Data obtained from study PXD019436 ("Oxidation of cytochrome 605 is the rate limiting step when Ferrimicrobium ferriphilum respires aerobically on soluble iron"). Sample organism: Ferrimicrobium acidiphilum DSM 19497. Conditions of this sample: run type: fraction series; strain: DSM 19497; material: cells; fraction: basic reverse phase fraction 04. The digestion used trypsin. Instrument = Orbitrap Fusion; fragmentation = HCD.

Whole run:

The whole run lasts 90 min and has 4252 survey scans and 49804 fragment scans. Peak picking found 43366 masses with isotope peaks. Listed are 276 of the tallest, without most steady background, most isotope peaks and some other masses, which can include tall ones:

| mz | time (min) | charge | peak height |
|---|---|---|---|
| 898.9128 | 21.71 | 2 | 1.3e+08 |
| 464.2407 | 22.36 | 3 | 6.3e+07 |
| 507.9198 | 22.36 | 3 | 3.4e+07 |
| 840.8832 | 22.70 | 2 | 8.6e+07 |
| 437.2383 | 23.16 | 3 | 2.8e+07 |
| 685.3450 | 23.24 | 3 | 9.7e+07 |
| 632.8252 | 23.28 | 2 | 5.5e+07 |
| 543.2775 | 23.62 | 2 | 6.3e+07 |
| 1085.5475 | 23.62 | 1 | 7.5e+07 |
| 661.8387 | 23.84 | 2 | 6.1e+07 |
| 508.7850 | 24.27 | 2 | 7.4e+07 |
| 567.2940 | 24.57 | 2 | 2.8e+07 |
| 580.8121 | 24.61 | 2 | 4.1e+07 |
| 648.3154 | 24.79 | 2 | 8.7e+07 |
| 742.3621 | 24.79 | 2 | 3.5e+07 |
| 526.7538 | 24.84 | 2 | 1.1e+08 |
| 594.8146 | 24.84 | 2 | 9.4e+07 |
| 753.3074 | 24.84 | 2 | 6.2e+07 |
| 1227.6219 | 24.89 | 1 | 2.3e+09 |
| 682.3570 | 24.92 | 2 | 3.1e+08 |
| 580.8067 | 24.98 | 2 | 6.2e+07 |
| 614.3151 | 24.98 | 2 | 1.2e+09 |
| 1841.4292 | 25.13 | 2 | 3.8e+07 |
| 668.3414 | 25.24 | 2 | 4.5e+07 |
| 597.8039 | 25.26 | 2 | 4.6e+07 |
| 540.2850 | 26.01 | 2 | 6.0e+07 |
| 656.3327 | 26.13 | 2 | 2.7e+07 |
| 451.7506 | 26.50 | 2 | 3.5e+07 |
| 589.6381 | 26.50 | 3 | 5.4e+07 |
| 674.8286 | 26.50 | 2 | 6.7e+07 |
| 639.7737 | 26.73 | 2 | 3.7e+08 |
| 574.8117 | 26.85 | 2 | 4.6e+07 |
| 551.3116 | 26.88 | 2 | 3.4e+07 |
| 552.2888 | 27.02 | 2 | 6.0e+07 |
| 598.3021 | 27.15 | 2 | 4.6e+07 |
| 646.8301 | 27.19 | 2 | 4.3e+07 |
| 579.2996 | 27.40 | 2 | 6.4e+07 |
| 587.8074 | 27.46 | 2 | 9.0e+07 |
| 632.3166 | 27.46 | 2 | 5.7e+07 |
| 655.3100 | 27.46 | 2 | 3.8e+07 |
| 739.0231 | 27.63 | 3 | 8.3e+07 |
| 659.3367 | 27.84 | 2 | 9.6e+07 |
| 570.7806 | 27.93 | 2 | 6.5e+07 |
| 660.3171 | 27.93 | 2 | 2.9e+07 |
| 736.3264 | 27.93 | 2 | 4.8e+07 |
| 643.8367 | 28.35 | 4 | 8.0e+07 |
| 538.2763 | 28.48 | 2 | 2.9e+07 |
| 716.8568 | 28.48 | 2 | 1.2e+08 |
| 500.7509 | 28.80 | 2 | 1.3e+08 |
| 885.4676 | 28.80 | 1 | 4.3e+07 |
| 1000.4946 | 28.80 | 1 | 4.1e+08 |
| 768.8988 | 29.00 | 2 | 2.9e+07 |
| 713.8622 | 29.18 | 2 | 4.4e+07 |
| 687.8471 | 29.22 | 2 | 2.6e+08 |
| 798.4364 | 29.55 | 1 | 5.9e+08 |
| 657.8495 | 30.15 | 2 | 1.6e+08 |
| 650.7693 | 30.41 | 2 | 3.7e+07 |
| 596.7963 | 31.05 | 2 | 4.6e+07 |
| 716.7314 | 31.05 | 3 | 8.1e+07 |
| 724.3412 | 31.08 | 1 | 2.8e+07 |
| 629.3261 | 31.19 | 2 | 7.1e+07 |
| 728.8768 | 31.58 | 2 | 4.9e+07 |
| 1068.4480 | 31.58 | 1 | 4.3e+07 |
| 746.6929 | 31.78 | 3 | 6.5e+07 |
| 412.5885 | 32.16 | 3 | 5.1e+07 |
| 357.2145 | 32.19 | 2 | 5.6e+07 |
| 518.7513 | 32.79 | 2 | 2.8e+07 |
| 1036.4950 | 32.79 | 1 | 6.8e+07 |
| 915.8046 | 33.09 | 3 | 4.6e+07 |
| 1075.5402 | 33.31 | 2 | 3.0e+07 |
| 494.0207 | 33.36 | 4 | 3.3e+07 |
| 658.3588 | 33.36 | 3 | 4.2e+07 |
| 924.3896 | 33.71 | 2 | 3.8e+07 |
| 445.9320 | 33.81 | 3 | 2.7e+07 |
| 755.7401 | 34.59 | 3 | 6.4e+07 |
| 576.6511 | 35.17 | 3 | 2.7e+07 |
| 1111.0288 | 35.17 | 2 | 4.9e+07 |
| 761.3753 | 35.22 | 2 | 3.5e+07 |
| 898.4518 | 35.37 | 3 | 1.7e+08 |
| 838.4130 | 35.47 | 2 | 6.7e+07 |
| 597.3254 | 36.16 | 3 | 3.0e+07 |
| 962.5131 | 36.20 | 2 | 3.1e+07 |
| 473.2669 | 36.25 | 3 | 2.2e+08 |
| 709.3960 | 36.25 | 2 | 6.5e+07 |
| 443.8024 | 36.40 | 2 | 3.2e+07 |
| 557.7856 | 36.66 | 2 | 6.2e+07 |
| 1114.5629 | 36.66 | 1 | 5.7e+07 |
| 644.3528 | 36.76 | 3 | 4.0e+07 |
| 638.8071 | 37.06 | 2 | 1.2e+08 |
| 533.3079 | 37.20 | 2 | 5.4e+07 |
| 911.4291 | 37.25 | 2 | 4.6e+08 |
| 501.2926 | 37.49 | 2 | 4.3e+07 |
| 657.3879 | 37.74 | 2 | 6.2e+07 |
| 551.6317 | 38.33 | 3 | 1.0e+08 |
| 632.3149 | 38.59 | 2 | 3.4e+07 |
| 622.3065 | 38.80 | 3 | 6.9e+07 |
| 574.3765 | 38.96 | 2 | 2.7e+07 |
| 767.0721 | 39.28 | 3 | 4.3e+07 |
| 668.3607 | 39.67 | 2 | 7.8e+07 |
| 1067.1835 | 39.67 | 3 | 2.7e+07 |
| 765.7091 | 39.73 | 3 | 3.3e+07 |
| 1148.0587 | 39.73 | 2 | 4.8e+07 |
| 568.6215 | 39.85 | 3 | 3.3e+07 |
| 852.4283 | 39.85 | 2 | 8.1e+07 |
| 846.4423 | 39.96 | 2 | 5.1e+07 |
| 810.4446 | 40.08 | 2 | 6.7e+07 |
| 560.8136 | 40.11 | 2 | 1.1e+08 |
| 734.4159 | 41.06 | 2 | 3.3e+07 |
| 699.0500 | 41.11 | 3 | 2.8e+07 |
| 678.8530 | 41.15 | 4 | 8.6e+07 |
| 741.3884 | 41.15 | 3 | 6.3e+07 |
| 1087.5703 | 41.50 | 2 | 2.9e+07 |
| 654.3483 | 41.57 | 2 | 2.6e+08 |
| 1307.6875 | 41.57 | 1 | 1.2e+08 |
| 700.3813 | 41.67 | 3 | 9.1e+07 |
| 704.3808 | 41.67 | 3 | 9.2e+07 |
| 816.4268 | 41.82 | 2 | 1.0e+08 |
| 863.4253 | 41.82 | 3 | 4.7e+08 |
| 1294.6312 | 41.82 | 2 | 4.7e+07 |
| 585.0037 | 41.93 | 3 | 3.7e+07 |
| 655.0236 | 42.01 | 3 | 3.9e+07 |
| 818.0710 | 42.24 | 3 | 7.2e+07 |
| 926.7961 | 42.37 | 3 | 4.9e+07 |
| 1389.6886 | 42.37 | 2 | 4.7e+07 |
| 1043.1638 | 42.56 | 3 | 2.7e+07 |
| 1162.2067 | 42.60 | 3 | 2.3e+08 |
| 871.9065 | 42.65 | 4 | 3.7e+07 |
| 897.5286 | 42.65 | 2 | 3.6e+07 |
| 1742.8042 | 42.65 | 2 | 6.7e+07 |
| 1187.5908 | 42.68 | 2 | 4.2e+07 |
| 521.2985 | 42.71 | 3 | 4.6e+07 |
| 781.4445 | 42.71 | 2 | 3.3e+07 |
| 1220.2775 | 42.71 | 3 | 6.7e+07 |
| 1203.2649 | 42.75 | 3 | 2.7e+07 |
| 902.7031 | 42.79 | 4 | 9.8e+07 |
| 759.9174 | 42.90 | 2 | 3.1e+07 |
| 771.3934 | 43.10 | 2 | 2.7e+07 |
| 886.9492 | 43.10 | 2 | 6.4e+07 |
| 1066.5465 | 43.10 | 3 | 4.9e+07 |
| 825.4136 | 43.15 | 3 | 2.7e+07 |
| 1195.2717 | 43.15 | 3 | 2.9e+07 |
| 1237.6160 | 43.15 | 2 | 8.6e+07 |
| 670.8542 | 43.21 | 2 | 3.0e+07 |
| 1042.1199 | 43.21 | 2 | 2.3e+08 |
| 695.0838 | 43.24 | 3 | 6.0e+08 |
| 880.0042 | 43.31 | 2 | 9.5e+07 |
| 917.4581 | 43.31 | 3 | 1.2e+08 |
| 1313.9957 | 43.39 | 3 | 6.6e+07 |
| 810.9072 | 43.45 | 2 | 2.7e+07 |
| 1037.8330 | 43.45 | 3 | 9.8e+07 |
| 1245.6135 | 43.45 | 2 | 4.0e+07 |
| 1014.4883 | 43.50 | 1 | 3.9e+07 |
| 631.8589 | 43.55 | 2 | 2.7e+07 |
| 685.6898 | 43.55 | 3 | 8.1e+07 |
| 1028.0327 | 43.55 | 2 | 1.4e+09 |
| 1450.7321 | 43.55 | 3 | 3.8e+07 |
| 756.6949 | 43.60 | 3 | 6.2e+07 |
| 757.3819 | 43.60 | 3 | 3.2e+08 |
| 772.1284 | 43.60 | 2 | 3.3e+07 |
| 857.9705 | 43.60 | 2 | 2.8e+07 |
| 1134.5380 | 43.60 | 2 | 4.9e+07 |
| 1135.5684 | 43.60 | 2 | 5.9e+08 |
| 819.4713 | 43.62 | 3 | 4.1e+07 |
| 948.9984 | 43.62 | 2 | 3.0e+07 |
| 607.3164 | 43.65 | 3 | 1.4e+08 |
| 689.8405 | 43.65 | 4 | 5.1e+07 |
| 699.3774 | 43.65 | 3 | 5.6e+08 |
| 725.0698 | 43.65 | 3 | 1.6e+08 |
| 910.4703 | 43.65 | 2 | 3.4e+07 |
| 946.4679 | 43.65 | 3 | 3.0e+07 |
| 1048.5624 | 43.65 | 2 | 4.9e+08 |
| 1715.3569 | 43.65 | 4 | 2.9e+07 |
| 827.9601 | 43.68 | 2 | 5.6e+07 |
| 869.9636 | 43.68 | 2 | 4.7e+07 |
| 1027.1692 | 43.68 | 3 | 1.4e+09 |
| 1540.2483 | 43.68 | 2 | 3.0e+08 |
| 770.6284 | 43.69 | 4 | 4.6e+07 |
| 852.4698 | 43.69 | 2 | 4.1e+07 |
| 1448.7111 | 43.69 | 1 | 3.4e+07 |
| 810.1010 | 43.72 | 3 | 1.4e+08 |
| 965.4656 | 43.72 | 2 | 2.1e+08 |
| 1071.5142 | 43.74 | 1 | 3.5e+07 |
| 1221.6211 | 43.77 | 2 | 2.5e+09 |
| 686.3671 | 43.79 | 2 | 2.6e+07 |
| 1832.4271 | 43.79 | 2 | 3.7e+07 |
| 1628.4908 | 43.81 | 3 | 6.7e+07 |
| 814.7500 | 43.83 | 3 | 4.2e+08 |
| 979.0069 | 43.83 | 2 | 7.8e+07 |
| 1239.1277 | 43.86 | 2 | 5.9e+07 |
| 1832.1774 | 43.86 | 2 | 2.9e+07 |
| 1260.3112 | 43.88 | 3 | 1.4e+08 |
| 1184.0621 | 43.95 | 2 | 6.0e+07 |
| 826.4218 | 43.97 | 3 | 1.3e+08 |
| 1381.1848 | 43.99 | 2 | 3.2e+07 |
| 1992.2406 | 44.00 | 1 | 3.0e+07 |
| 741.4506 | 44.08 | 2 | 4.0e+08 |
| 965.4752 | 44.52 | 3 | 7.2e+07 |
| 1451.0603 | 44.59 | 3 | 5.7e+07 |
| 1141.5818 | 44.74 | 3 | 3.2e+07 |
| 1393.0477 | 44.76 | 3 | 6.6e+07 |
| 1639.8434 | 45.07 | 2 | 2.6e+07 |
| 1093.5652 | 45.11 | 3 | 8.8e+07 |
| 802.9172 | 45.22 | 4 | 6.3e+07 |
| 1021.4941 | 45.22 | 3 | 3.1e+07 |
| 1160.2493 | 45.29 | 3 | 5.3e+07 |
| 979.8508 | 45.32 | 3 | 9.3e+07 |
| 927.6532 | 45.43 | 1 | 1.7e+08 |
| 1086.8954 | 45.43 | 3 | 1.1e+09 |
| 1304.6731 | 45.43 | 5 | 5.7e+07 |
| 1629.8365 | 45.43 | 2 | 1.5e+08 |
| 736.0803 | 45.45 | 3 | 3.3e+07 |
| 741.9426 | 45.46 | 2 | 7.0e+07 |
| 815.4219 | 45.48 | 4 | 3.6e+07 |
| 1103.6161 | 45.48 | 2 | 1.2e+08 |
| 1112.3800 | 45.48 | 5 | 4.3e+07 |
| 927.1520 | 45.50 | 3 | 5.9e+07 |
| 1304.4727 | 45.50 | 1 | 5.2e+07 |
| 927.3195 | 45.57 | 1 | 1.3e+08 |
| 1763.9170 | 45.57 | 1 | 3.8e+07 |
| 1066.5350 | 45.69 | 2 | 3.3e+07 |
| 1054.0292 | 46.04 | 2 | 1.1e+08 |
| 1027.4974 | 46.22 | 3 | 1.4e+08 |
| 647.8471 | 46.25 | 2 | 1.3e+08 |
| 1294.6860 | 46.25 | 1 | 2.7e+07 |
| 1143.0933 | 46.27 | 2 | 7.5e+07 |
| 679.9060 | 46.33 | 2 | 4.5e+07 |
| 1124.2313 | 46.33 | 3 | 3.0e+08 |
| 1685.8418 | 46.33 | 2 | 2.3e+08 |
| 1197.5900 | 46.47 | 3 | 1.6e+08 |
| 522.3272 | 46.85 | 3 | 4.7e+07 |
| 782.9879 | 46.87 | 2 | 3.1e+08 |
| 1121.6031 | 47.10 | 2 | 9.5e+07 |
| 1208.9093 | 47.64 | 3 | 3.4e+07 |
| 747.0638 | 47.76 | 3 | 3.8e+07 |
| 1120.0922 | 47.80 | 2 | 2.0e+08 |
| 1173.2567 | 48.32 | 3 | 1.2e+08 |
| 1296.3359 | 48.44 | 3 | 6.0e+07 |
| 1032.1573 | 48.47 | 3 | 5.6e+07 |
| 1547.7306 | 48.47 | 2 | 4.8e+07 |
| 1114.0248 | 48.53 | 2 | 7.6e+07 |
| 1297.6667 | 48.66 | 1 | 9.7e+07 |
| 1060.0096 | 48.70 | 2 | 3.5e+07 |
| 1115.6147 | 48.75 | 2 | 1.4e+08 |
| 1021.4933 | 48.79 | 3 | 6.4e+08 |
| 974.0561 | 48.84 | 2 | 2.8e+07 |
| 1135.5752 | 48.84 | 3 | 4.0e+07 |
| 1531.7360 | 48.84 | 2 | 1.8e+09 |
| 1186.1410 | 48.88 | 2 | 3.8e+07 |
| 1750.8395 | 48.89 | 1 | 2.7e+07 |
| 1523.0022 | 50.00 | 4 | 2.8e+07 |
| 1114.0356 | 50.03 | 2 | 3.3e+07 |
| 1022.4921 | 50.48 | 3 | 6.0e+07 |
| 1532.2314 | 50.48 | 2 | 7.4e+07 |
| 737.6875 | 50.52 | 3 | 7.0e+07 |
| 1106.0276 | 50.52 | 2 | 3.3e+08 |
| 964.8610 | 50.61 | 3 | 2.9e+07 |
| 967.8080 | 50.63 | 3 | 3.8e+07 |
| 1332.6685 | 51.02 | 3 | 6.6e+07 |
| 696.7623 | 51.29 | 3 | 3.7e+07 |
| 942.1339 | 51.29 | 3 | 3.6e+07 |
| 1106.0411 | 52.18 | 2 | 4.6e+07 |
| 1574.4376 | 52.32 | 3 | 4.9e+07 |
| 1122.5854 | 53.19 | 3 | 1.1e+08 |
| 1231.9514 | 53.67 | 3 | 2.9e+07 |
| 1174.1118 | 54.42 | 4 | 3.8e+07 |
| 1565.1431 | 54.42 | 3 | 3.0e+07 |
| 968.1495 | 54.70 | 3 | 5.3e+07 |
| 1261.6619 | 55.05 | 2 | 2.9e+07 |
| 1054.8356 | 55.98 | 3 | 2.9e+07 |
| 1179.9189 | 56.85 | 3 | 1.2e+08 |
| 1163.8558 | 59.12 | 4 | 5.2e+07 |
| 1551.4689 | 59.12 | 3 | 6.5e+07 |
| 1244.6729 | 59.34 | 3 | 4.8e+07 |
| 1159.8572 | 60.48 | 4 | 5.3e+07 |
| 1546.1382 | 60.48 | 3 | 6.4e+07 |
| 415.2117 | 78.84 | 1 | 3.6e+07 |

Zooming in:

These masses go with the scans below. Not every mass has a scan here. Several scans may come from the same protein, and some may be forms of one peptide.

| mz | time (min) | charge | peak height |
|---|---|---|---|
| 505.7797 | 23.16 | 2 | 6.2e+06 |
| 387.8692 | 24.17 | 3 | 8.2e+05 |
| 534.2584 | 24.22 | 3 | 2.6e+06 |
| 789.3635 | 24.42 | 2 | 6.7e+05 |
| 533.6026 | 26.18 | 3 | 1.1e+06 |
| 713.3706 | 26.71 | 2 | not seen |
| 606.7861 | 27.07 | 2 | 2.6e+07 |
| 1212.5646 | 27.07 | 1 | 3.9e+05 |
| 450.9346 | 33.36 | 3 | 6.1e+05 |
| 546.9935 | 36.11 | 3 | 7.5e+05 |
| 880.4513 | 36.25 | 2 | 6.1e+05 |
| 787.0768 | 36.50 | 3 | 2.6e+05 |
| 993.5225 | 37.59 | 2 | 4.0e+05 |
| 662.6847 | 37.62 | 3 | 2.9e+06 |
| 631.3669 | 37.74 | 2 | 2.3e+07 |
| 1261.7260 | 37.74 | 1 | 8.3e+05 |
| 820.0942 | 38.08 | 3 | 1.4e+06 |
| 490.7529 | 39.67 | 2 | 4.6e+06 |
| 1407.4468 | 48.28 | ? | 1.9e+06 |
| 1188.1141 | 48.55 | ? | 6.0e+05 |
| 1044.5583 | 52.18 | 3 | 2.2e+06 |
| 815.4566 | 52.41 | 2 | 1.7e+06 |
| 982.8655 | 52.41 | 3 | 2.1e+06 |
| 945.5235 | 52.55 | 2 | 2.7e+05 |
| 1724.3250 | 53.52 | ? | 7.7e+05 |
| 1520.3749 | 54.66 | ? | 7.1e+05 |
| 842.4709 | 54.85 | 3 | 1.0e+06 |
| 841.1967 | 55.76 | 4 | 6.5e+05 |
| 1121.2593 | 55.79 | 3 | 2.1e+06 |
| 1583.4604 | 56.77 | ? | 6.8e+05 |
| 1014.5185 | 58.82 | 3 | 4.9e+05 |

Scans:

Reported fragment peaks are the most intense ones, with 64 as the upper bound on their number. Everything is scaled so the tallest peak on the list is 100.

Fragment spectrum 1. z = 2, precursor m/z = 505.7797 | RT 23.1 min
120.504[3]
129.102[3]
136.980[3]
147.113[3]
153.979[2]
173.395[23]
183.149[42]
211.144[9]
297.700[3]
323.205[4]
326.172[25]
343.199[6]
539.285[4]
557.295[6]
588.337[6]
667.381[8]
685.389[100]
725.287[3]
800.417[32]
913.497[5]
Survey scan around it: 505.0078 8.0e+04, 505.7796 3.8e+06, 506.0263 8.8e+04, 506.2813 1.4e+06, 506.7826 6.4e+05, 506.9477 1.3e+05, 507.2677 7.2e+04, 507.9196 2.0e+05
First choice: PIDPPKSEK
Reliability: 99%
Source protein: Cytochrome c oxidase subunit 1 (ctaD2, A0A0D8FS82)
Peak assignments: y1-H2O 129.10, y1 147.11, a2 183.15, b2 211.14, b3 326.17, y6^2 343.20, internal-PPKSE 539.29, y5 588.34, y6-H2O 667.38, y6 685.39, y7 800.42, y8 913.50

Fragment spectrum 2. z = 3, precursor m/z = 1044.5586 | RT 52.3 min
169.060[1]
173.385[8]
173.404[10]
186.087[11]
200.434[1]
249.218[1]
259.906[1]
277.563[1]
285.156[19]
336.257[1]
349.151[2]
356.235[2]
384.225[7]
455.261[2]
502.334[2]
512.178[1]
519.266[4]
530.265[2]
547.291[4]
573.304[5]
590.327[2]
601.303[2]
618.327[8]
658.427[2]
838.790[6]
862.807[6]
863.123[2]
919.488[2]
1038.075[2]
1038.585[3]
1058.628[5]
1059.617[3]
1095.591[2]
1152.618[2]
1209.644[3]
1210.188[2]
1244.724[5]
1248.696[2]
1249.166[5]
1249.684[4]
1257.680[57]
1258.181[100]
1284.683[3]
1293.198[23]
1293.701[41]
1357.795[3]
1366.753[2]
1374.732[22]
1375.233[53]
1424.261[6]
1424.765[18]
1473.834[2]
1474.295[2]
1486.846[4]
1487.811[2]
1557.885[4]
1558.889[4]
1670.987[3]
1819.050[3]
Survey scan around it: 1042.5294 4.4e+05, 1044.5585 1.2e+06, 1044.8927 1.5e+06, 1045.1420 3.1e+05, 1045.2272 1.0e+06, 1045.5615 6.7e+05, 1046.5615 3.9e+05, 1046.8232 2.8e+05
First choice: GQVVYAPNLDQEFLAELSVSALEGVLNKK
Reliability: 99%
Source protein: Glucokinase (glkA, A0A0D8FYT2)
Peak assignments: b2-NH3 169.06, b2 186.09, b3 285.16, b4 384.23, y4 502.33, b5-NH3 530.27, b5 547.29, b6-NH3 601.30, b6 618.33, y6 658.43, y19^2 1038.08, y19^2 M+1 1038.59, y10 1058.63, y20^2 1095.59, y12 1244.72, y23-NH3^2 1249.17, y23^2 1257.68, y23^2 M+1 1258.18, y24-NH3^2 1284.68, y24^2 1293.20, y24^2 M+1 1293.70, y13 1357.80, y25^2 1374.73, y25^2 M+1 1375.23, y26^2 1424.26, y14 1486.85, y15 1557.89, y15 M+1 1558.89, y16 1670.99

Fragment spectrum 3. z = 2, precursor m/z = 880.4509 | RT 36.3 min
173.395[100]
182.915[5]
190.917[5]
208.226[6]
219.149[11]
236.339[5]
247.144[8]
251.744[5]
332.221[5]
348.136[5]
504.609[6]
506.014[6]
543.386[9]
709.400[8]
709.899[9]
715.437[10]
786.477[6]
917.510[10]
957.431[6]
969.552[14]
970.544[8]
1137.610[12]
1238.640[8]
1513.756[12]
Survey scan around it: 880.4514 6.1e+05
First choice: FVSSTTGYMAGN[+0.9840]GIILK
Reliability: 90%
Source protein: Ycf48-like protein (hcf1363, A0A0D8FRF0)
Peak assignments: a2 219.15, b2 247.14, y5 543.39, y7 715.44, y8 786.48, y9 917.51, y11 1137.61, y12 1238.64, y15 1513.76

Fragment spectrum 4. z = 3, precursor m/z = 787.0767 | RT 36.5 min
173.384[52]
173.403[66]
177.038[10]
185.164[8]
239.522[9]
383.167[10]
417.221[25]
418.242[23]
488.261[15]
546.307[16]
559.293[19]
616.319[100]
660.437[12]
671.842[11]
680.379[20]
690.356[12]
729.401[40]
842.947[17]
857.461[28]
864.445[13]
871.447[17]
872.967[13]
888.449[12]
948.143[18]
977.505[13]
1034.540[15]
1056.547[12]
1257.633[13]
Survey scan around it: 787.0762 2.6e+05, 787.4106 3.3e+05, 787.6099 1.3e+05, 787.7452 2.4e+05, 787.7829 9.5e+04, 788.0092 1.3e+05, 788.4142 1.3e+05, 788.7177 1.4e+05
First choice: QGNLLYQATLNSGAAQLGAAGAGGR
Reliability: 90%
Source protein: Flagellar hook protein FlgE (flgE, A0A0D8FTH9)
Peak assignments: y5 417.22, y6 488.26, y7 559.29, y8 616.32, y9 729.40, y10 857.46, b8-NH3 871.45, b8 888.45, y13 1056.55, y15 1257.63

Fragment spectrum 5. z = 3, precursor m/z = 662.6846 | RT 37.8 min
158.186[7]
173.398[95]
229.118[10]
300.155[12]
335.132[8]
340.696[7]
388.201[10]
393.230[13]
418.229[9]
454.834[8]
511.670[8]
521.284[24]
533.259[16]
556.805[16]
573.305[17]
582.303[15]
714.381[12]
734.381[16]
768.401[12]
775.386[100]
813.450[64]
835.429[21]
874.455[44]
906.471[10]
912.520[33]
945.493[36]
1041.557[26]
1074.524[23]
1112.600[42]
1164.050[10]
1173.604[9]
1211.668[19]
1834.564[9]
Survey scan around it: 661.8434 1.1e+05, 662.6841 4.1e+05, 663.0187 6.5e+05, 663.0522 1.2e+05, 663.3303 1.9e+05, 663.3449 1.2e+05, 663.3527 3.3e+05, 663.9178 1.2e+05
First choice: LSDRELVVEAVIEDEAAK
Reliability: 90%
Source protein: 3-hydroxybutyryl-CoA dehydrogenase (fadB21, A0A0D8FYK9)
Peak assignments: internal-VE 229.12, internal-VEA 300.16, y7^2 388.20, y4 418.23, b9^2 521.28, y5 533.26, b10^2 556.81, b6 714.38, y7 775.39, b7 813.45, y8 874.46, b8 912.52, y9 945.49, b9 1041.56, b10 1112.60, y11 1173.60, b11 1211.67

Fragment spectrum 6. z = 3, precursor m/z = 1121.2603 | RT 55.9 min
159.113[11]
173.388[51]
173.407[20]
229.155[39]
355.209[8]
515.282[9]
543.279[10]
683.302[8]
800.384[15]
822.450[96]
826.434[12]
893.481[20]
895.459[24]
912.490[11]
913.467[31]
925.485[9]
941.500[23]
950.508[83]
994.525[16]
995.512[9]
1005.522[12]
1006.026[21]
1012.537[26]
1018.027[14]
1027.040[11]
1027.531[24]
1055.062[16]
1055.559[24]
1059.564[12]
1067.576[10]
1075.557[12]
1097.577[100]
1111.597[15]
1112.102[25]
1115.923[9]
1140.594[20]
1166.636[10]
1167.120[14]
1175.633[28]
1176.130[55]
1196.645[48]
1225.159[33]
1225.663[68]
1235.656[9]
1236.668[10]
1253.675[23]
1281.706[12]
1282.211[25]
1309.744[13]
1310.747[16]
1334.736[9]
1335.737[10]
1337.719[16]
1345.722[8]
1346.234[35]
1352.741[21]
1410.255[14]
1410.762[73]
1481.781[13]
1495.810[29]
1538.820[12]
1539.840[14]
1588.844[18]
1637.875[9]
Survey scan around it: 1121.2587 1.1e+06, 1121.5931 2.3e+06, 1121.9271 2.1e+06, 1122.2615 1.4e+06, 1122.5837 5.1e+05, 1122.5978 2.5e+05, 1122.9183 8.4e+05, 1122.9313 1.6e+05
First choice: SVGEGLEQLVQLVEGADVQTLVFGAPGVVDHAK
Reliability: 99%
Source protein: Glucokinase (glkA, A0A0D8FYT2)
Peak assignments: a2 159.11, y3 355.21, a6 515.28, b6 543.28, b8 800.38, y8 822.45, y9 893.48, b9-H2O 895.46, y18^2 912.49, b9 913.47, y10 950.51, b10-H2O 994.53, b10-NH3 995.51, y20^2 1005.52, y20^2 M+1 1006.03, b10 1012.54, y21^2 1055.06, y21^2 M+1 1055.56, y11 1097.58, y22^2 1111.60, y22^2 M+1 1112.10, b11 1140.59, y23-H2O^2 1166.64, y23-NH3^2 1167.12, y23^2 1175.63, y23^2 M+1 1176.13, y12 1196.65, y24^2 1225.16, y24^2 M+1 1225.66, b12-H2O 1235.66, b12-H2O M+1 1236.67, b12 1253.68, y25^2 1281.71, y25^2 M+1 1282.21, y13 1309.74, y13 M+1 1310.75, b13-H2O 1334.74, b13-H2O M+1 1335.74, y26^2 1345.72, b13 1352.74, y27^2 1410.26, y14 1410.76, b14 1481.78, b15 1538.82

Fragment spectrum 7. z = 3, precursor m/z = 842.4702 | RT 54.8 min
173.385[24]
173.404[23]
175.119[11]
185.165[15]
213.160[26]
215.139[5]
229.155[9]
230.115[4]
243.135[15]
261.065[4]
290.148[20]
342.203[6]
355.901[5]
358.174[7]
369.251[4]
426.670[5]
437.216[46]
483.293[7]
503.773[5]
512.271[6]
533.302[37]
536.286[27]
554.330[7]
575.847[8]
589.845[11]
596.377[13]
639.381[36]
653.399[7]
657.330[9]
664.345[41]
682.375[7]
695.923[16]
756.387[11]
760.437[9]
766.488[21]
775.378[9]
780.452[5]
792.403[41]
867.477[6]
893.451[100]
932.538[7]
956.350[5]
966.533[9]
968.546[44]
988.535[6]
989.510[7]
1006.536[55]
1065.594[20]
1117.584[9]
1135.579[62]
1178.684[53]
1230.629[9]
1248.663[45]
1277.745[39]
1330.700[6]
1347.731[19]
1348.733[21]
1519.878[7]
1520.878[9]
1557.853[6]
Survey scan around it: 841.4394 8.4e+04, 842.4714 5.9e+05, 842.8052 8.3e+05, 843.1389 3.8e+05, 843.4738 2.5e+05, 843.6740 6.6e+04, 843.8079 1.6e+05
First choice: IVVGGGLGLSDPIVLELTQQVFDR
Reliability: 99%
Source protein: Glucokinase (glkA, A0A0D8FYT2)
Peak assignments: y1 175.12, a2 185.17, b2 213.16, internal-LT 215.14, internal-TQ 230.12, internal-LE 243.14, y2 290.15, internal-VLE 342.20, internal-TQQ 358.17, b4 369.25, y3 437.22, b6 483.29, y8^2 503.77, y4 536.29, b7 596.38, b8 653.40, y5 664.35, b9 766.49, y6-NH3 775.38, y6 792.40, y7 893.45, b11 968.55, y8-H2O 988.54, y8-NH3 989.51, y8 1006.54, b12 1065.59, y9 1135.58, b13 1178.68, y10 1248.66, b14 1277.75, y11-NH3 1330.70, y11 1347.73, y11 M+1 1348.73, b16 1519.88, b16 M+1 1520.88, y13 1557.85

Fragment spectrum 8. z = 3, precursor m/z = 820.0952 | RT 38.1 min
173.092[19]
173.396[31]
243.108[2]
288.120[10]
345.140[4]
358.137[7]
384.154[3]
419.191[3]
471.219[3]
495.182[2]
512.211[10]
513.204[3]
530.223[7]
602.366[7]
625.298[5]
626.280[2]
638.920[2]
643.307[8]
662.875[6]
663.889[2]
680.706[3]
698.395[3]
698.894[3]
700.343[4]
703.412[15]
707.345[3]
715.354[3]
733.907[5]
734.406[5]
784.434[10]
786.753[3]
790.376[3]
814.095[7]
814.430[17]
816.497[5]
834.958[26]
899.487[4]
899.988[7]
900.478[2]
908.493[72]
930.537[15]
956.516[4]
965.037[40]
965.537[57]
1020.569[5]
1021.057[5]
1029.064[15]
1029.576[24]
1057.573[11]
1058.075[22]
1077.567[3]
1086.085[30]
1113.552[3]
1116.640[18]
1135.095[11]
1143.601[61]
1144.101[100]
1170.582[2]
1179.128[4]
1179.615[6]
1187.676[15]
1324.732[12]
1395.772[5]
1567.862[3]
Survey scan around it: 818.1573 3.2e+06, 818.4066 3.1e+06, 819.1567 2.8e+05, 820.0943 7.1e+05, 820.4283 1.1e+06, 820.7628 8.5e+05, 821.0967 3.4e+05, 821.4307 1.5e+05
First choice: TADGGQIFTTAAHASVNLTGLSVAR
Reliability: 99%
Source protein: Ycf48-like protein (hcf1363, A0A0D8FRF0)
Peak assignments: b2 173.09, internal-GGQ 243.11, b3 288.12, b4 345.14, internal-DGGQ 358.14, b5-H2O 384.15, b6-H2O 512.21, b6 530.22, y6 602.37, b7-H2O 625.30, b7-NH3 626.28, b7 643.31, y13^2 662.88, y14^2 698.40, y14^2 M+1 698.89, y7 703.41, y15^2 733.91, y15^2 M+1 734.41, y16^2 784.43, b8 790.38, precursor-H2O^3 814.10, precursor-NH3^3 814.43, y8 816.50, y17^2 834.96, y18-H2O^2 899.49, y18-NH3^2 899.99, y18^2 908.49, y9 930.54, y19-NH3^2 956.52, y19^2 965.04, y19^2 M+1 965.54, y20^2 1029.06, y21^2 1057.57, y21^2 M+1 1058.08, y22-NH3^2 1077.57, y22^2 1086.09, y11 1116.64, y23-NH3^2 1135.10, y23^2 1143.60, y23^2 M+1 1144.10, y24^2 1179.13, y12 1187.68, y13 1324.73, y14 1395.77, y16 1567.86

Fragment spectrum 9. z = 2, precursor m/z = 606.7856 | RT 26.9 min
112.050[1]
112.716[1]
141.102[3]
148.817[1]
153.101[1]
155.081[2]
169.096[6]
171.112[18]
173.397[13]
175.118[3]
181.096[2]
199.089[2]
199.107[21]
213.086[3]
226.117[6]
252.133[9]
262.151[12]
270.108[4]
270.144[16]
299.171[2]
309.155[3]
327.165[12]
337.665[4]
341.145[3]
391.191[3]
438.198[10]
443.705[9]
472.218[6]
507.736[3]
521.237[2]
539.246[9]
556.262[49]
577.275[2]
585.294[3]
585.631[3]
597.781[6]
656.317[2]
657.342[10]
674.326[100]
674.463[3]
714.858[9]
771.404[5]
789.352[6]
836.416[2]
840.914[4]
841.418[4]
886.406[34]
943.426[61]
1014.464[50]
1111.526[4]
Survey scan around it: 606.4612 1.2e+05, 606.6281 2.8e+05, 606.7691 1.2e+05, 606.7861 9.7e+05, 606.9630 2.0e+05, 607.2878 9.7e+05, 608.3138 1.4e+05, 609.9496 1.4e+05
First choice: TPAGPN[+0.9840]PWESR
Reliability: 99%
Source protein: Cytochrome c oxidase subunit 1 (ctaD2, A0A0D8FS82)
Peak assignments: internal-PA-CO 141.10, internal-GP 155.08, internal-PA 169.10, a2 171.11, y1 175.12, b2-H2O 181.10, b2 199.11, internal-PN[+0.9840] 213.09, internal-PAG 226.12, b3-H2O 252.13, y2 262.15, internal-GPN[+0.9840] 270.11, b3 270.14, a4 299.17, b4-H2O 309.16, b4 327.17, y5^2 337.67, internal-AGPN[+0.9840] 341.15, y3 391.19, internal-PAGPN[+0.9840] 438.20, y7^2 443.71, y8^2 472.22, y9^2 507.74, b6-H2O 521.24, b6 539.25, y10^2 556.26, y4 577.28, precursor-H2O^2 597.78, y5-H2O 656.32, y5 674.33, y6 789.35, y7 886.41, y8 943.43, y9 1014.46, y10 1111.53

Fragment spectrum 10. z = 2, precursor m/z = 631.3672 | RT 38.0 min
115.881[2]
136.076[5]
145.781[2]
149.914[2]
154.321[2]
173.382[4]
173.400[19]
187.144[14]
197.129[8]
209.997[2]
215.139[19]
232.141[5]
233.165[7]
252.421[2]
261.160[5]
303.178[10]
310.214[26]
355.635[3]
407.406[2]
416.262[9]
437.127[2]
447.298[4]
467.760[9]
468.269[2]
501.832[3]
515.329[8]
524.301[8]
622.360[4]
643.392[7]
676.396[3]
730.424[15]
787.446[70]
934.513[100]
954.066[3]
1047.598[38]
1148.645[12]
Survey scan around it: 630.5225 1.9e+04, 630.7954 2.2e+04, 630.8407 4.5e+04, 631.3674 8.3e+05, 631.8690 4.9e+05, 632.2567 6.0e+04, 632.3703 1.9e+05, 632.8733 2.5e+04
First choice: ITIFGSQVLAGR
Reliability: 99%
Source protein: H(+)/Cl(-) exchange transporter ClcA (clcA, A0A0D8FWP2)
Peak assignments: a2 187.14, b2-H2O 197.13, b2 215.14, y2 232.14, internal-IF-CO 233.17, internal-IF 261.16, y3 303.18, b3-H2O 310.21, y4 416.26, y9^2 467.76, y5 515.33, y10^2 524.30, precursor-H2O^2 622.36, y6 643.39, y7 730.42, y8 787.45, y9 934.51, y10 1047.60, y11 1148.65

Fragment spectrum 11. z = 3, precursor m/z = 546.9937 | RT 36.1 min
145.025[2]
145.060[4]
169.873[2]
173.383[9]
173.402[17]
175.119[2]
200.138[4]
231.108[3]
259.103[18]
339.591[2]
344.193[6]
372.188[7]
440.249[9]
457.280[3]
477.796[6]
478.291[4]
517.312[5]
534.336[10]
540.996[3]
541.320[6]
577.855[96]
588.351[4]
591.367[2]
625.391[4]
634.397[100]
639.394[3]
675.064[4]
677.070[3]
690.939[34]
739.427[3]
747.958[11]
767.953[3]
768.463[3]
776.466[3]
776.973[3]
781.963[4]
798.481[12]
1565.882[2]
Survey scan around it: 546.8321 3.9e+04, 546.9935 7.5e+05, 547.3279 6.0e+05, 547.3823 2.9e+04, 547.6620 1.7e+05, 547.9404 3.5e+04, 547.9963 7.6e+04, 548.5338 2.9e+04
First choice: SGNLLSLRPLAGTALR
Reliability: 99%
Source protein: Salicylate biosynthesis isochorismate synthase (pchA, A0A0D8FUA3)
Peak assignments: b2 145.06, y1 175.12, a3 231.11, b3 259.10, a4 344.19, b4 372.19, internal-PLAGT 440.25, y9^2 477.80, y5 517.31, y10^2 534.34, precursor-H2O^3 541.00, precursor-NH3^3 541.32, y11^2 577.86, y6 588.35, y12-H2O^2 625.39, y12^2 634.40, y13^2 690.94, y14^2 747.96, y15-NH3^2 767.95, y15^2 776.47, y15^2 M+1 776.97, y8 798.48

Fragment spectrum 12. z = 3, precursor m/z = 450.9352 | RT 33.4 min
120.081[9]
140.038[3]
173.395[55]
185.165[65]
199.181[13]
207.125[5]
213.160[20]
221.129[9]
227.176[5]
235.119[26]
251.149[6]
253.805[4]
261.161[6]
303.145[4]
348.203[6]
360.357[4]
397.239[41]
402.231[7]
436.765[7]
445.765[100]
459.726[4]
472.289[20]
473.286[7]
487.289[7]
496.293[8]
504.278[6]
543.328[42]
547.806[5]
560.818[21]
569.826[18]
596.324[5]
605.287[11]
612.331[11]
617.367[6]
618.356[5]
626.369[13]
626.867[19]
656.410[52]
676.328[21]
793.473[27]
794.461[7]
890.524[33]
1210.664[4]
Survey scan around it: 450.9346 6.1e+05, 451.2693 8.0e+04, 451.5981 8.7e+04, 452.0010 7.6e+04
First choice: VLFTPHLAPISR
Reliability: 99%
Source protein: N-acetyl-gamma-glutamyl-phosphate reductase (argC, A0A0D8FPY4)
Peak assignments: immonium F 120.08, a2 185.17, internal-PH-CO 207.13, b2 213.16, internal-PH 235.12, internal-HL 251.15, internal-LF 261.16, b6^2 348.20, y7^2 397.24, y8-H2O^2 436.77, y8^2 445.77, y4 472.29, y9-H2O^2 487.29, y9^2 496.29, y5 543.33, y10-H2O^2 560.82, y10^2 569.83, y11-H2O^2 617.37, y11^2 626.37, y11^2 M+1 626.87, y6 656.41, y7 793.47, y8 890.52

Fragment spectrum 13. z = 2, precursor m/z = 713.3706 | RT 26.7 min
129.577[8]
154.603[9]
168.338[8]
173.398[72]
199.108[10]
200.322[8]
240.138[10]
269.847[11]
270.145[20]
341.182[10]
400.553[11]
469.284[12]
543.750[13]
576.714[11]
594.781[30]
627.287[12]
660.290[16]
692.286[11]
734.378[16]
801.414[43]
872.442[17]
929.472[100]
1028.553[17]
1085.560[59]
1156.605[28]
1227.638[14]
First choice: TPAAGVGAPTDLEAR
Reliability: 99%
Source protein: Cytochrome c oxidase subunit 1 (ctaD2, A0A0D8FS82)
Peak assignments: b2 199.11, b3 270.15, b4 341.18, y7 801.41, y8 872.44, y9 929.47, y10 1028.55, y11 1085.56, y12 1156.61, y13 1227.64

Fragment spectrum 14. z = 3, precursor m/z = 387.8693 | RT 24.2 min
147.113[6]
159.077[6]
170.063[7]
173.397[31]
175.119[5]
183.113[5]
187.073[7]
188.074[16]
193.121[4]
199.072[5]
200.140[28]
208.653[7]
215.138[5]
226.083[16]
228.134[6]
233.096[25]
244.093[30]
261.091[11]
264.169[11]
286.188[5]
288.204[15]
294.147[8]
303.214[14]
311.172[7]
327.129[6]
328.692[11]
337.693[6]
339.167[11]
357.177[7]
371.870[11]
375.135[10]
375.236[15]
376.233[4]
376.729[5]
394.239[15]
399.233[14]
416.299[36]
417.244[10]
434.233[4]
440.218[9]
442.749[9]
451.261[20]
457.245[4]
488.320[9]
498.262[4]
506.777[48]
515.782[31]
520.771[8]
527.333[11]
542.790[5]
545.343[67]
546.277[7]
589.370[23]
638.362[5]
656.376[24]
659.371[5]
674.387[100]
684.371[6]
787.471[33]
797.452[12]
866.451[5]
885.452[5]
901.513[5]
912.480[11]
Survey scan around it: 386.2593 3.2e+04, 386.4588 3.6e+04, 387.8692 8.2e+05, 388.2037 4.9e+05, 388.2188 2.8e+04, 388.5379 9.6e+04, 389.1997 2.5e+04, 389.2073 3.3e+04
First choice: MENLEELRK
Reliability: 99%
Source protein: Putative HTH-type transcriptional regulator YgaV (ygaV, A0A0D8FVQ0)
Peak assignments: y1 147.11, y3-NH3^2 200.14, y3^2 208.65, internal-EN-H2O 226.08, internal-NL 228.13, a2 233.10, internal-EN 244.09, b2 261.09, y4-H2O^2 264.17, y2-NH3 286.19, y2 303.21, y5-H2O^2 328.69, y5^2 337.69, internal-ENL-H2O 339.17, internal-ENL 357.18, b3 375.14, y6^2 394.24, y3 416.30, y7-NH3^2 442.75, y7^2 451.26, y8-H2O^2 506.78, y8^2 515.78, y4-H2O 527.33, y4 545.34, y5-H2O 656.38, y5 674.39, y6 787.47, y7 901.51

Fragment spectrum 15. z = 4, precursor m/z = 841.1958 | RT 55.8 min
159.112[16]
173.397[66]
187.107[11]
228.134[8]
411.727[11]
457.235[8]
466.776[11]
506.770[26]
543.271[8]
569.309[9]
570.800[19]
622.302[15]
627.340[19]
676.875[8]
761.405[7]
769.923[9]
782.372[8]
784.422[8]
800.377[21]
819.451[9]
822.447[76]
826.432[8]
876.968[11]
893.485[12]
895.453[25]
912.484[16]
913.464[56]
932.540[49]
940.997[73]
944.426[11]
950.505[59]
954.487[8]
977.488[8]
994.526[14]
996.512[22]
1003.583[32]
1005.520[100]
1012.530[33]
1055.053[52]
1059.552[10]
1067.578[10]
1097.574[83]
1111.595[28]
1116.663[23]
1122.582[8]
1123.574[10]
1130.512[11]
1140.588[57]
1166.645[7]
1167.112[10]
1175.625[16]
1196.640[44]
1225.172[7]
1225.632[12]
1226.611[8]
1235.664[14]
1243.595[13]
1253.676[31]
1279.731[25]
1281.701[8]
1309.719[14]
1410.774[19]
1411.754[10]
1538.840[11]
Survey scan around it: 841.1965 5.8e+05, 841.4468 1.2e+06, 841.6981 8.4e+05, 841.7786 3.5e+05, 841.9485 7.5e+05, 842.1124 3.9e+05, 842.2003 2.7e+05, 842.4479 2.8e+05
The same neutral mass as scan 6, in a different charge state and at about the same time. The peaks in common include that scan's y13, y14, y18^2, y20^2, y21^2, y22^2, y23^2 and y25^2.
First choice: SVGEGLEQLVQLVEGADVQTLVFGAPGVVDHAK
Reliability: 99%
Source protein: Glucokinase (glkA, A0A0D8FYT2)
Peak assignments: a2 159.11, b2 187.11, internal-VQ 228.13, y8^2 411.73, y5 569.31, y15-NH3^2 761.41, y15^2 769.92, b8-H2O 782.37, b8 800.38, y16^2 819.45, y8 822.45, y17^2 876.97, y9 893.49, b9-H2O 895.45, y18^2 912.48, b9 913.46, y19^2 941.00, y10 950.51, b10-H2O 994.53, y20-H2O^2 996.51, y20^2 1005.52, b10 1012.53, y21^2 1055.05, y11 1097.57, y22^2 1111.60, b11-H2O 1122.58, b11-NH3 1123.57, b11 1140.59, y23-NH3^2 1167.11, y23^2 1175.63, y12 1196.64, b12-H2O 1235.66, b12 1253.68, y25^2 1281.70, y13 1309.72, y14 1410.77, y15 1538.84
Probable second peptide in the scan: QITSDAVNDWLYIAPFITVIDK, 3+, precursor 841.44. Ions: y8 932.54, b9 944.43, y9 1003.58, y10 1116.66, b10 1130.51, b11 1243.60, y11 1279.73

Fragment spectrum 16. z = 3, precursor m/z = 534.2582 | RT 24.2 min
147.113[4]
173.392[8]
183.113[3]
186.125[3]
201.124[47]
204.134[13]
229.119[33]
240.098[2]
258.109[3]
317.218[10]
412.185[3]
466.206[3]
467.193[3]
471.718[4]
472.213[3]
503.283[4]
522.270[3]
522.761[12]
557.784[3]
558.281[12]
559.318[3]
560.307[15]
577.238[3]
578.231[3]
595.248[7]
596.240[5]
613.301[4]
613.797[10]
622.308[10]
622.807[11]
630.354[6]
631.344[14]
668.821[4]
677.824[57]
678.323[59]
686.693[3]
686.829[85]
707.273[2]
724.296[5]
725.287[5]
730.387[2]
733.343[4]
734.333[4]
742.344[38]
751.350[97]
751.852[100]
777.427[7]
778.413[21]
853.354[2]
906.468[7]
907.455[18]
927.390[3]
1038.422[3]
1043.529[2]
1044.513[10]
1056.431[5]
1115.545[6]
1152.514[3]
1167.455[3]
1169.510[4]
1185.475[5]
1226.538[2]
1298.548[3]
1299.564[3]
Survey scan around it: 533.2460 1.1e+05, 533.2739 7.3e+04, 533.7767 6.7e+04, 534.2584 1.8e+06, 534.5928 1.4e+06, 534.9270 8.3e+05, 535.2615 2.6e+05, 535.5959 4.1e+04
First choice: VEQ[+0.9840]QAHEFAGGQ[+0.9840]LGK
Reliability: 80%
Lower-ranked matches: VEQQ[+0.9840]AHEFAGGQ[+0.9840]LGK - 20%
Source protein: 3-hydroxybutyryl-CoA dehydrogenase (fadB21, A0A0D8FYK9)
Peak assignments (best match): y1 147.11, y2-H2O 186.13, a2 201.12, y2 204.13, b2 229.12, internal-Q[+0.9840]Q 258.11, y3 317.22, b7^2 412.19, internal-Q[+0.9840]QAH 466.21, y5 503.28, y10^2 522.76, y11^2 558.28, y6 560.31, y12-H2O^2 613.30, y12-NH3^2 613.80, y12^2 622.31, y12^2 M+1 622.81, y7 631.34, y13-H2O^2 677.82, y13-NH3^2 678.32, y13^2 686.83, y14-H2O^2 742.34, y14^2 751.35, y14^2 M+1 751.85, y8 778.41, y9 907.46, y10 1044.51, y11 1115.55

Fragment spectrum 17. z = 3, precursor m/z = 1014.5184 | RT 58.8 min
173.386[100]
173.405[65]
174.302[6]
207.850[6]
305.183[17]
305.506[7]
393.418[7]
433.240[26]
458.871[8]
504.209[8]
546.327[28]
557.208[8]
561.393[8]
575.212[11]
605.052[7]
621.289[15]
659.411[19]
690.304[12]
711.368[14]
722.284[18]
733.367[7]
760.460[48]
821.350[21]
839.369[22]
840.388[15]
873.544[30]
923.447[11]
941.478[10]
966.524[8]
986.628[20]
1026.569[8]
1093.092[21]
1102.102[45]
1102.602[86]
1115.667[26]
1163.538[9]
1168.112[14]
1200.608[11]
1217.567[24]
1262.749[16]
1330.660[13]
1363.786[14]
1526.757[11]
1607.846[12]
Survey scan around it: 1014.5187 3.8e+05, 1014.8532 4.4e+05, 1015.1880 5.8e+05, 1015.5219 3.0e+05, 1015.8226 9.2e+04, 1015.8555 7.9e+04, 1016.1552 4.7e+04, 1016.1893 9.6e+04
First choice: ESSAFVSMPGGLGTLDETFELLTLLQTGK
Reliability: 99%
Source protein: LOG family protein ORF6 in fasciation locus (fas6, A0A0D8FYU0)
Peak assignments: y3 305.18, y4 433.24, b5-H2O 504.21, y5 546.33, b6 621.29, y6 659.41, y7 760.46, b8-H2O 821.35, b8 839.37, y8 873.54, y9 986.63, y21-H2O^2 1093.09, y21^2 1102.10, y21^2 M+1 1102.60, y10 1115.67, b12 1163.54, y11 1262.75, y12 1363.79, y14 1607.85

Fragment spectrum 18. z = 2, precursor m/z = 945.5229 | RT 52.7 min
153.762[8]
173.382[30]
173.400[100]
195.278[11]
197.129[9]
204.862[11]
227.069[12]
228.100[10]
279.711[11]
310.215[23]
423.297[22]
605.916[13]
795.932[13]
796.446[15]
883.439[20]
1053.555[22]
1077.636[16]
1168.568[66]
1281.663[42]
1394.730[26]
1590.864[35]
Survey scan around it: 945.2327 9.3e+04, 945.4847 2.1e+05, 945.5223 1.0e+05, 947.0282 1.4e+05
First choice: LSVPVLIDGLYVMSLDR
Reliability: 90%
Source protein: Cytochrome c oxidase subunit 1 (ctaD2, A0A0D8FS82)
Peak assignments: internal-VP 197.13, internal-PVL 310.22, internal-PVLI 423.30, y14^2 795.93, y7 883.44, y9 1053.56, y10 1168.57, y11 1281.66, y12 1394.73, y14 1590.86

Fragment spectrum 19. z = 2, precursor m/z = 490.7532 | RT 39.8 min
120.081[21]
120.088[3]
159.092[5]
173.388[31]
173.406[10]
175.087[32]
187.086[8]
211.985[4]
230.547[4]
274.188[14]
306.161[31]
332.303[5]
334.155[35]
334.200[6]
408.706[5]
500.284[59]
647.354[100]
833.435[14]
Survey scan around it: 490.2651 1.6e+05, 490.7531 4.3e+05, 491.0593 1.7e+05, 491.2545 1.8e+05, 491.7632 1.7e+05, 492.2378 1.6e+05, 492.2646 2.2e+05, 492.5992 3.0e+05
First choice: FWFPEVR
Reliability: 99%
Source protein: Putative polyketide biosynthesis enoyl-CoA hydratase PksH (pksH, A0A0D8FW65)
Peak assignments: immonium F 120.08, immonium W 159.09, y2 274.19, a2 306.16, b2 334.16, y6-NH3^2 408.71, y4 500.28, y5 647.35, y6 833.44

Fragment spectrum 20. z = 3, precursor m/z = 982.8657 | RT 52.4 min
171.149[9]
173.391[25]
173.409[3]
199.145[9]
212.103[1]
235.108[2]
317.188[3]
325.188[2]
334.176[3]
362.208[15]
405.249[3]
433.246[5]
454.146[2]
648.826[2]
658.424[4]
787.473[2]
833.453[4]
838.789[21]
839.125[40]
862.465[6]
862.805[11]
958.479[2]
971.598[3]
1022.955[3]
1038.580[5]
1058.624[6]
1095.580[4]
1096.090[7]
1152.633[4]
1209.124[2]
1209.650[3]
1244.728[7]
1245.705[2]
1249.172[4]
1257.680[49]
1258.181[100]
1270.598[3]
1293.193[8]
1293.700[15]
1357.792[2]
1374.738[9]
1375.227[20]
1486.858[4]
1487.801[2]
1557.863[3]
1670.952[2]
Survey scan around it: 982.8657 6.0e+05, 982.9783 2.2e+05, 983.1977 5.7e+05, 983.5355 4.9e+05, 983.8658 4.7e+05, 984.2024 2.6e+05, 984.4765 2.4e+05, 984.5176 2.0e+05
Compared with scan 2, the neutral mass is about 185.08 Da lighter. Shared peaks include that scan's y13, y14, y15, y16, y20^2, y23^2, y24^2 and y25^2. Moved by the same mass: scan 2's b4 to 199.15 (b2 here), b5 to 362.21 (b3 here), b6 to 433.25 (b4 here).
First choice: VVYAPNLDQEFLAELSVSALEGVLNKK
Reliability: 99%
Source protein: Glucokinase (glkA, A0A0D8FYT2)
Peak assignments: a2 171.15, b2 199.15, internal-PNL 325.19, internal-VYA 334.18, b3 362.21, a4 405.25, b4 433.25, y6 658.42, y7 787.47, y24^3 862.47, y24^3 M+1 862.81, y9 971.60, y10 1058.62, y20^2 1095.58, y20^2 M+1 1096.09, y12 1244.73, y23-NH3^2 1249.17, y23^2 1257.68, y23^2 M+1 1258.18, y24^2 1293.19, y24^2 M+1 1293.70, y13 1357.79, y25^2 1374.74, y14 1486.86, y15 1557.86, y16 1670.95

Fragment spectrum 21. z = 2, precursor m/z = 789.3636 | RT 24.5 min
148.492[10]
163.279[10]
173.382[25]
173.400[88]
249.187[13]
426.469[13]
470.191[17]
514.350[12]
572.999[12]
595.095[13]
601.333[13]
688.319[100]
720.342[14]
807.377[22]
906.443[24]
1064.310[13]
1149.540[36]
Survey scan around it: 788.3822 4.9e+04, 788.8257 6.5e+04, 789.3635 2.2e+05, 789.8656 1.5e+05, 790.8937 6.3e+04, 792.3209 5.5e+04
First choice: TTPEGGEVSGSGSAWR
Reliability: 90%
Source protein: Oligopeptide transport system permease protein OppC (oppC2, A0A0D8FYW6)
Peak assignments: internal-PEGGE 470.19, y14^2 688.32, y7 720.34, y8 807.38, y9 906.44, y12 1149.54

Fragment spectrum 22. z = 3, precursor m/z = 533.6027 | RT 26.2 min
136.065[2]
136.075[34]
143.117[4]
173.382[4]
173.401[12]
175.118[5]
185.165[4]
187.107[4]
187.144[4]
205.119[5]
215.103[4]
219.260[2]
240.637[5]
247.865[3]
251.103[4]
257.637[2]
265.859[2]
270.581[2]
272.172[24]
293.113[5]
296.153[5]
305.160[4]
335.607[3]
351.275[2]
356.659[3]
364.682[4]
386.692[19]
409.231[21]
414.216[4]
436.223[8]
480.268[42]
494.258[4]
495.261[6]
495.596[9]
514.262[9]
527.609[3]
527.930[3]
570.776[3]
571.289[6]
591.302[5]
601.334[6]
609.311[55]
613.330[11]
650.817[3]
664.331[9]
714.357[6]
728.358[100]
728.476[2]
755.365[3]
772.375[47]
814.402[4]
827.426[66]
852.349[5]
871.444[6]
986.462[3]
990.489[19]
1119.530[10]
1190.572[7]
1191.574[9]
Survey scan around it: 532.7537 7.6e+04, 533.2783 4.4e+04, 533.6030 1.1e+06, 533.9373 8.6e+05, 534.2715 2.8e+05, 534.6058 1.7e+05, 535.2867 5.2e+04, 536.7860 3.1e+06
First choice: DRLEVDVYEAHPR
Reliability: 99%
Source protein: Salicylate biosynthesis isochorismate synthase (pchA, A0A0D8FUA3)
Peak assignments: immonium Y 136.08, y1 175.12, internal-VD-CO 187.11, y3^2 205.12, internal-VD 215.10, y4^2 240.64, b4^2 257.64, y2 272.17, internal-YE 293.11, y5-H2O^2 296.15, y5^2 305.16, b6^2 364.68, y6^2 386.69, y3 409.23, b7^2 414.22, y7^2 436.22, y4 480.27, y12^3 495.26, y12^3 M+1 495.60, b4 514.26, precursor-NH3^3 527.93, y5-H2O 591.30, y5 609.31, b5 613.33, b6 728.36, y6 772.38, b7 827.43, y7 871.44, y8 986.46, b8 990.49, b9 1119.53, b10 1190.57, b10 M+1 1191.57

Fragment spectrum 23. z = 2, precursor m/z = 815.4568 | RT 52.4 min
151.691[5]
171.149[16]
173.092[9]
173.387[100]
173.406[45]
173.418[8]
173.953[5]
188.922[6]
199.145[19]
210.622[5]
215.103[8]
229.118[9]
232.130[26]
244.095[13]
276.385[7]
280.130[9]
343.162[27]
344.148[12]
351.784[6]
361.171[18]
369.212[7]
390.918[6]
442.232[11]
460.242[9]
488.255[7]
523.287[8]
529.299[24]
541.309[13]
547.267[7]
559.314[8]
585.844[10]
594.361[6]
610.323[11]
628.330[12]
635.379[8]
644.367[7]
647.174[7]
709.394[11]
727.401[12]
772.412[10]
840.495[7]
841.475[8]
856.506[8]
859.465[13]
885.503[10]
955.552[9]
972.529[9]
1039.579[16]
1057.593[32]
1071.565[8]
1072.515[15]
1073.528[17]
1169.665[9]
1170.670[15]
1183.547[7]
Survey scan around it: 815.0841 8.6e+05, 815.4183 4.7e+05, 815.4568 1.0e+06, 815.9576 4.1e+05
First choice: VVSTTASVLQALVQ[+0.9840]NV
Reliability: 95%
Source protein: Flagellar hook protein FlgE (flgE, A0A0D8FTH9)
Peak assignments: a2 171.15, b2 199.15, y2-NH3 215.10, y2 232.13, y3-H2O 343.16, y3-NH3 344.15, y3 361.17, b4-H2O 369.21, y4-H2O 442.23, y4 460.24, b6-H2O 541.31, b6 559.31, b7-H2O 628.33, y6 644.37, b8-H2O 727.40, y7 772.41, b9-H2O 840.50, y8 885.50, b11-H2O 1039.58, b11 1057.59, b12 1170.67

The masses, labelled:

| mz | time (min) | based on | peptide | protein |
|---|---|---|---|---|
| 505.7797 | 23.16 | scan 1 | PIDPPKSEK | ctaD2 |
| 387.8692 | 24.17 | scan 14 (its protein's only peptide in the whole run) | MENLEELRK | ygaV (rests on one peptide) |
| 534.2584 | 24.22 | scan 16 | VEQ[+0.9840]QAHEFAGGQ[+0.9840]LGK (site uncertain) | fadB21 |
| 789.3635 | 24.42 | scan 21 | TTPEGGEVSGSGSAWR | oppC2 |
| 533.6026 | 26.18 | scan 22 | DRLEVDVYEAHPR | pchA |
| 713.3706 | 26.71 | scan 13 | TPAAGVGAPTDLEAR | ctaD2 |
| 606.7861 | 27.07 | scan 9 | TPAGPN[+0.9840]PWESR | ctaD2 |
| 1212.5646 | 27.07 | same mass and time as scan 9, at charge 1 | TPAGPN[+0.9840]PWESR | ctaD2 |
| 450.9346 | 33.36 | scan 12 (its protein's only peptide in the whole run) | VLFTPHLAPISR | argC (rests on one peptide) |
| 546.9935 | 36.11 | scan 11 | SGNLLSLRPLAGTALR | pchA |
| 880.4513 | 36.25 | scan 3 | FVSSTTGYMAGN[+0.9840]GIILK | Ycf48-like protein (A0A0D8FRF0) |
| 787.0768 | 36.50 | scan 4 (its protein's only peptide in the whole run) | QGNLLYQATLNSGAAQLGAAGAGGR | flgE (rests on one peptide) |
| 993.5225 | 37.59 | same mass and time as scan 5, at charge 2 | LSDRELVVEAVIEDEAAK | fadB21 |
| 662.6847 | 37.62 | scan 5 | LSDRELVVEAVIEDEAAK | fadB21 |
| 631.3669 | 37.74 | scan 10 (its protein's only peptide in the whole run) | ITIFGSQVLAGR | clcA (rests on one peptide) |
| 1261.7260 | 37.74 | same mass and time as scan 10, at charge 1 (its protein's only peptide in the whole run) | ITIFGSQVLAGR | clcA (rests on one peptide) |
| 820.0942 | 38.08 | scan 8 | TADGGQIFTTAAHASVNLTGLSVAR | Ycf48-like protein (A0A0D8FRF0) |
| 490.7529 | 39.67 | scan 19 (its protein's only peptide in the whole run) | FWFPEVR | pksH (rests on one peptide) |
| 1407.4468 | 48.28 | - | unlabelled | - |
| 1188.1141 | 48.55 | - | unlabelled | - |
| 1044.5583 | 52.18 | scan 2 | GQVVYAPNLDQEFLAELSVSALEGVLNKK | glkA |
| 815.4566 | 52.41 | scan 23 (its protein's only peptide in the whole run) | VVSTTASVLQALVQ[+0.9840]NV | flgE (rests on one peptide) |
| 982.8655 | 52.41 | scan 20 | VVYAPNLDQEFLAELSVSALEGVLNKK | glkA |
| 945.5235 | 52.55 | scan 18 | LSVPVLIDGLYVMSLDR | ctaD2 |
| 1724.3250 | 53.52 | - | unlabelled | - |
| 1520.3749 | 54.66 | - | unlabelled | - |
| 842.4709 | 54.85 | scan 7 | IVVGGGLGLSDPIVLELTQQVFDR | glkA |
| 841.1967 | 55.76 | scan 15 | SVGEGLEQLVQLVEGADVQTLVFGAPGVVDHAK | glkA |
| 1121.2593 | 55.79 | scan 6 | SVGEGLEQLVQLVEGADVQTLVFGAPGVVDHAK | glkA |
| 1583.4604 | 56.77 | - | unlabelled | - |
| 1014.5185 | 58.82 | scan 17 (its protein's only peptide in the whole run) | ESSAFVSMPGGLGTLDETFELLTLLQTGK | fas6 (rests on one peptide) |

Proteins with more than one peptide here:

- Scans 1, 9, 13 and 18: 4 peptides of Cytochrome c oxidase subunit 1 (ctaD2, A0A0D8FS82). These scans cover residues 6-20, 101-109, 302-318 and 585-595 of its 649 residues.
- Scans 2, 6, 7, 15 and 20: 4 peptides of Glucokinase (glkA, A0A0D8FYT2). These scans cover residues 38-99 and 230-253 of its 292 residues.
- Scans 3 and 8: 2 peptides of Ycf48-like protein (hcf1363, A0A0D8FRF0). These scans cover residues 79-120 of its 659 residues.
- Scans 4 and 23: 2 peptides of Flagellar hook protein FlgE (flgE, A0A0D8FTH9). These scans cover residues 360-384 and 419-434 of its 434 residues.
- Scans 5 and 16: 2 peptides of 3-hydroxybutyryl-CoA dehydrogenase (fadB21, A0A0D8FYK9). These scans cover residues 79-96 and 163-177 of its 284 residues.
- Scans 11 and 22: 2 peptides of Salicylate biosynthesis isochorismate synthase (pchA, A0A0D8FUA3). These scans cover residues 89-101 and 204-219 of its 383 residues.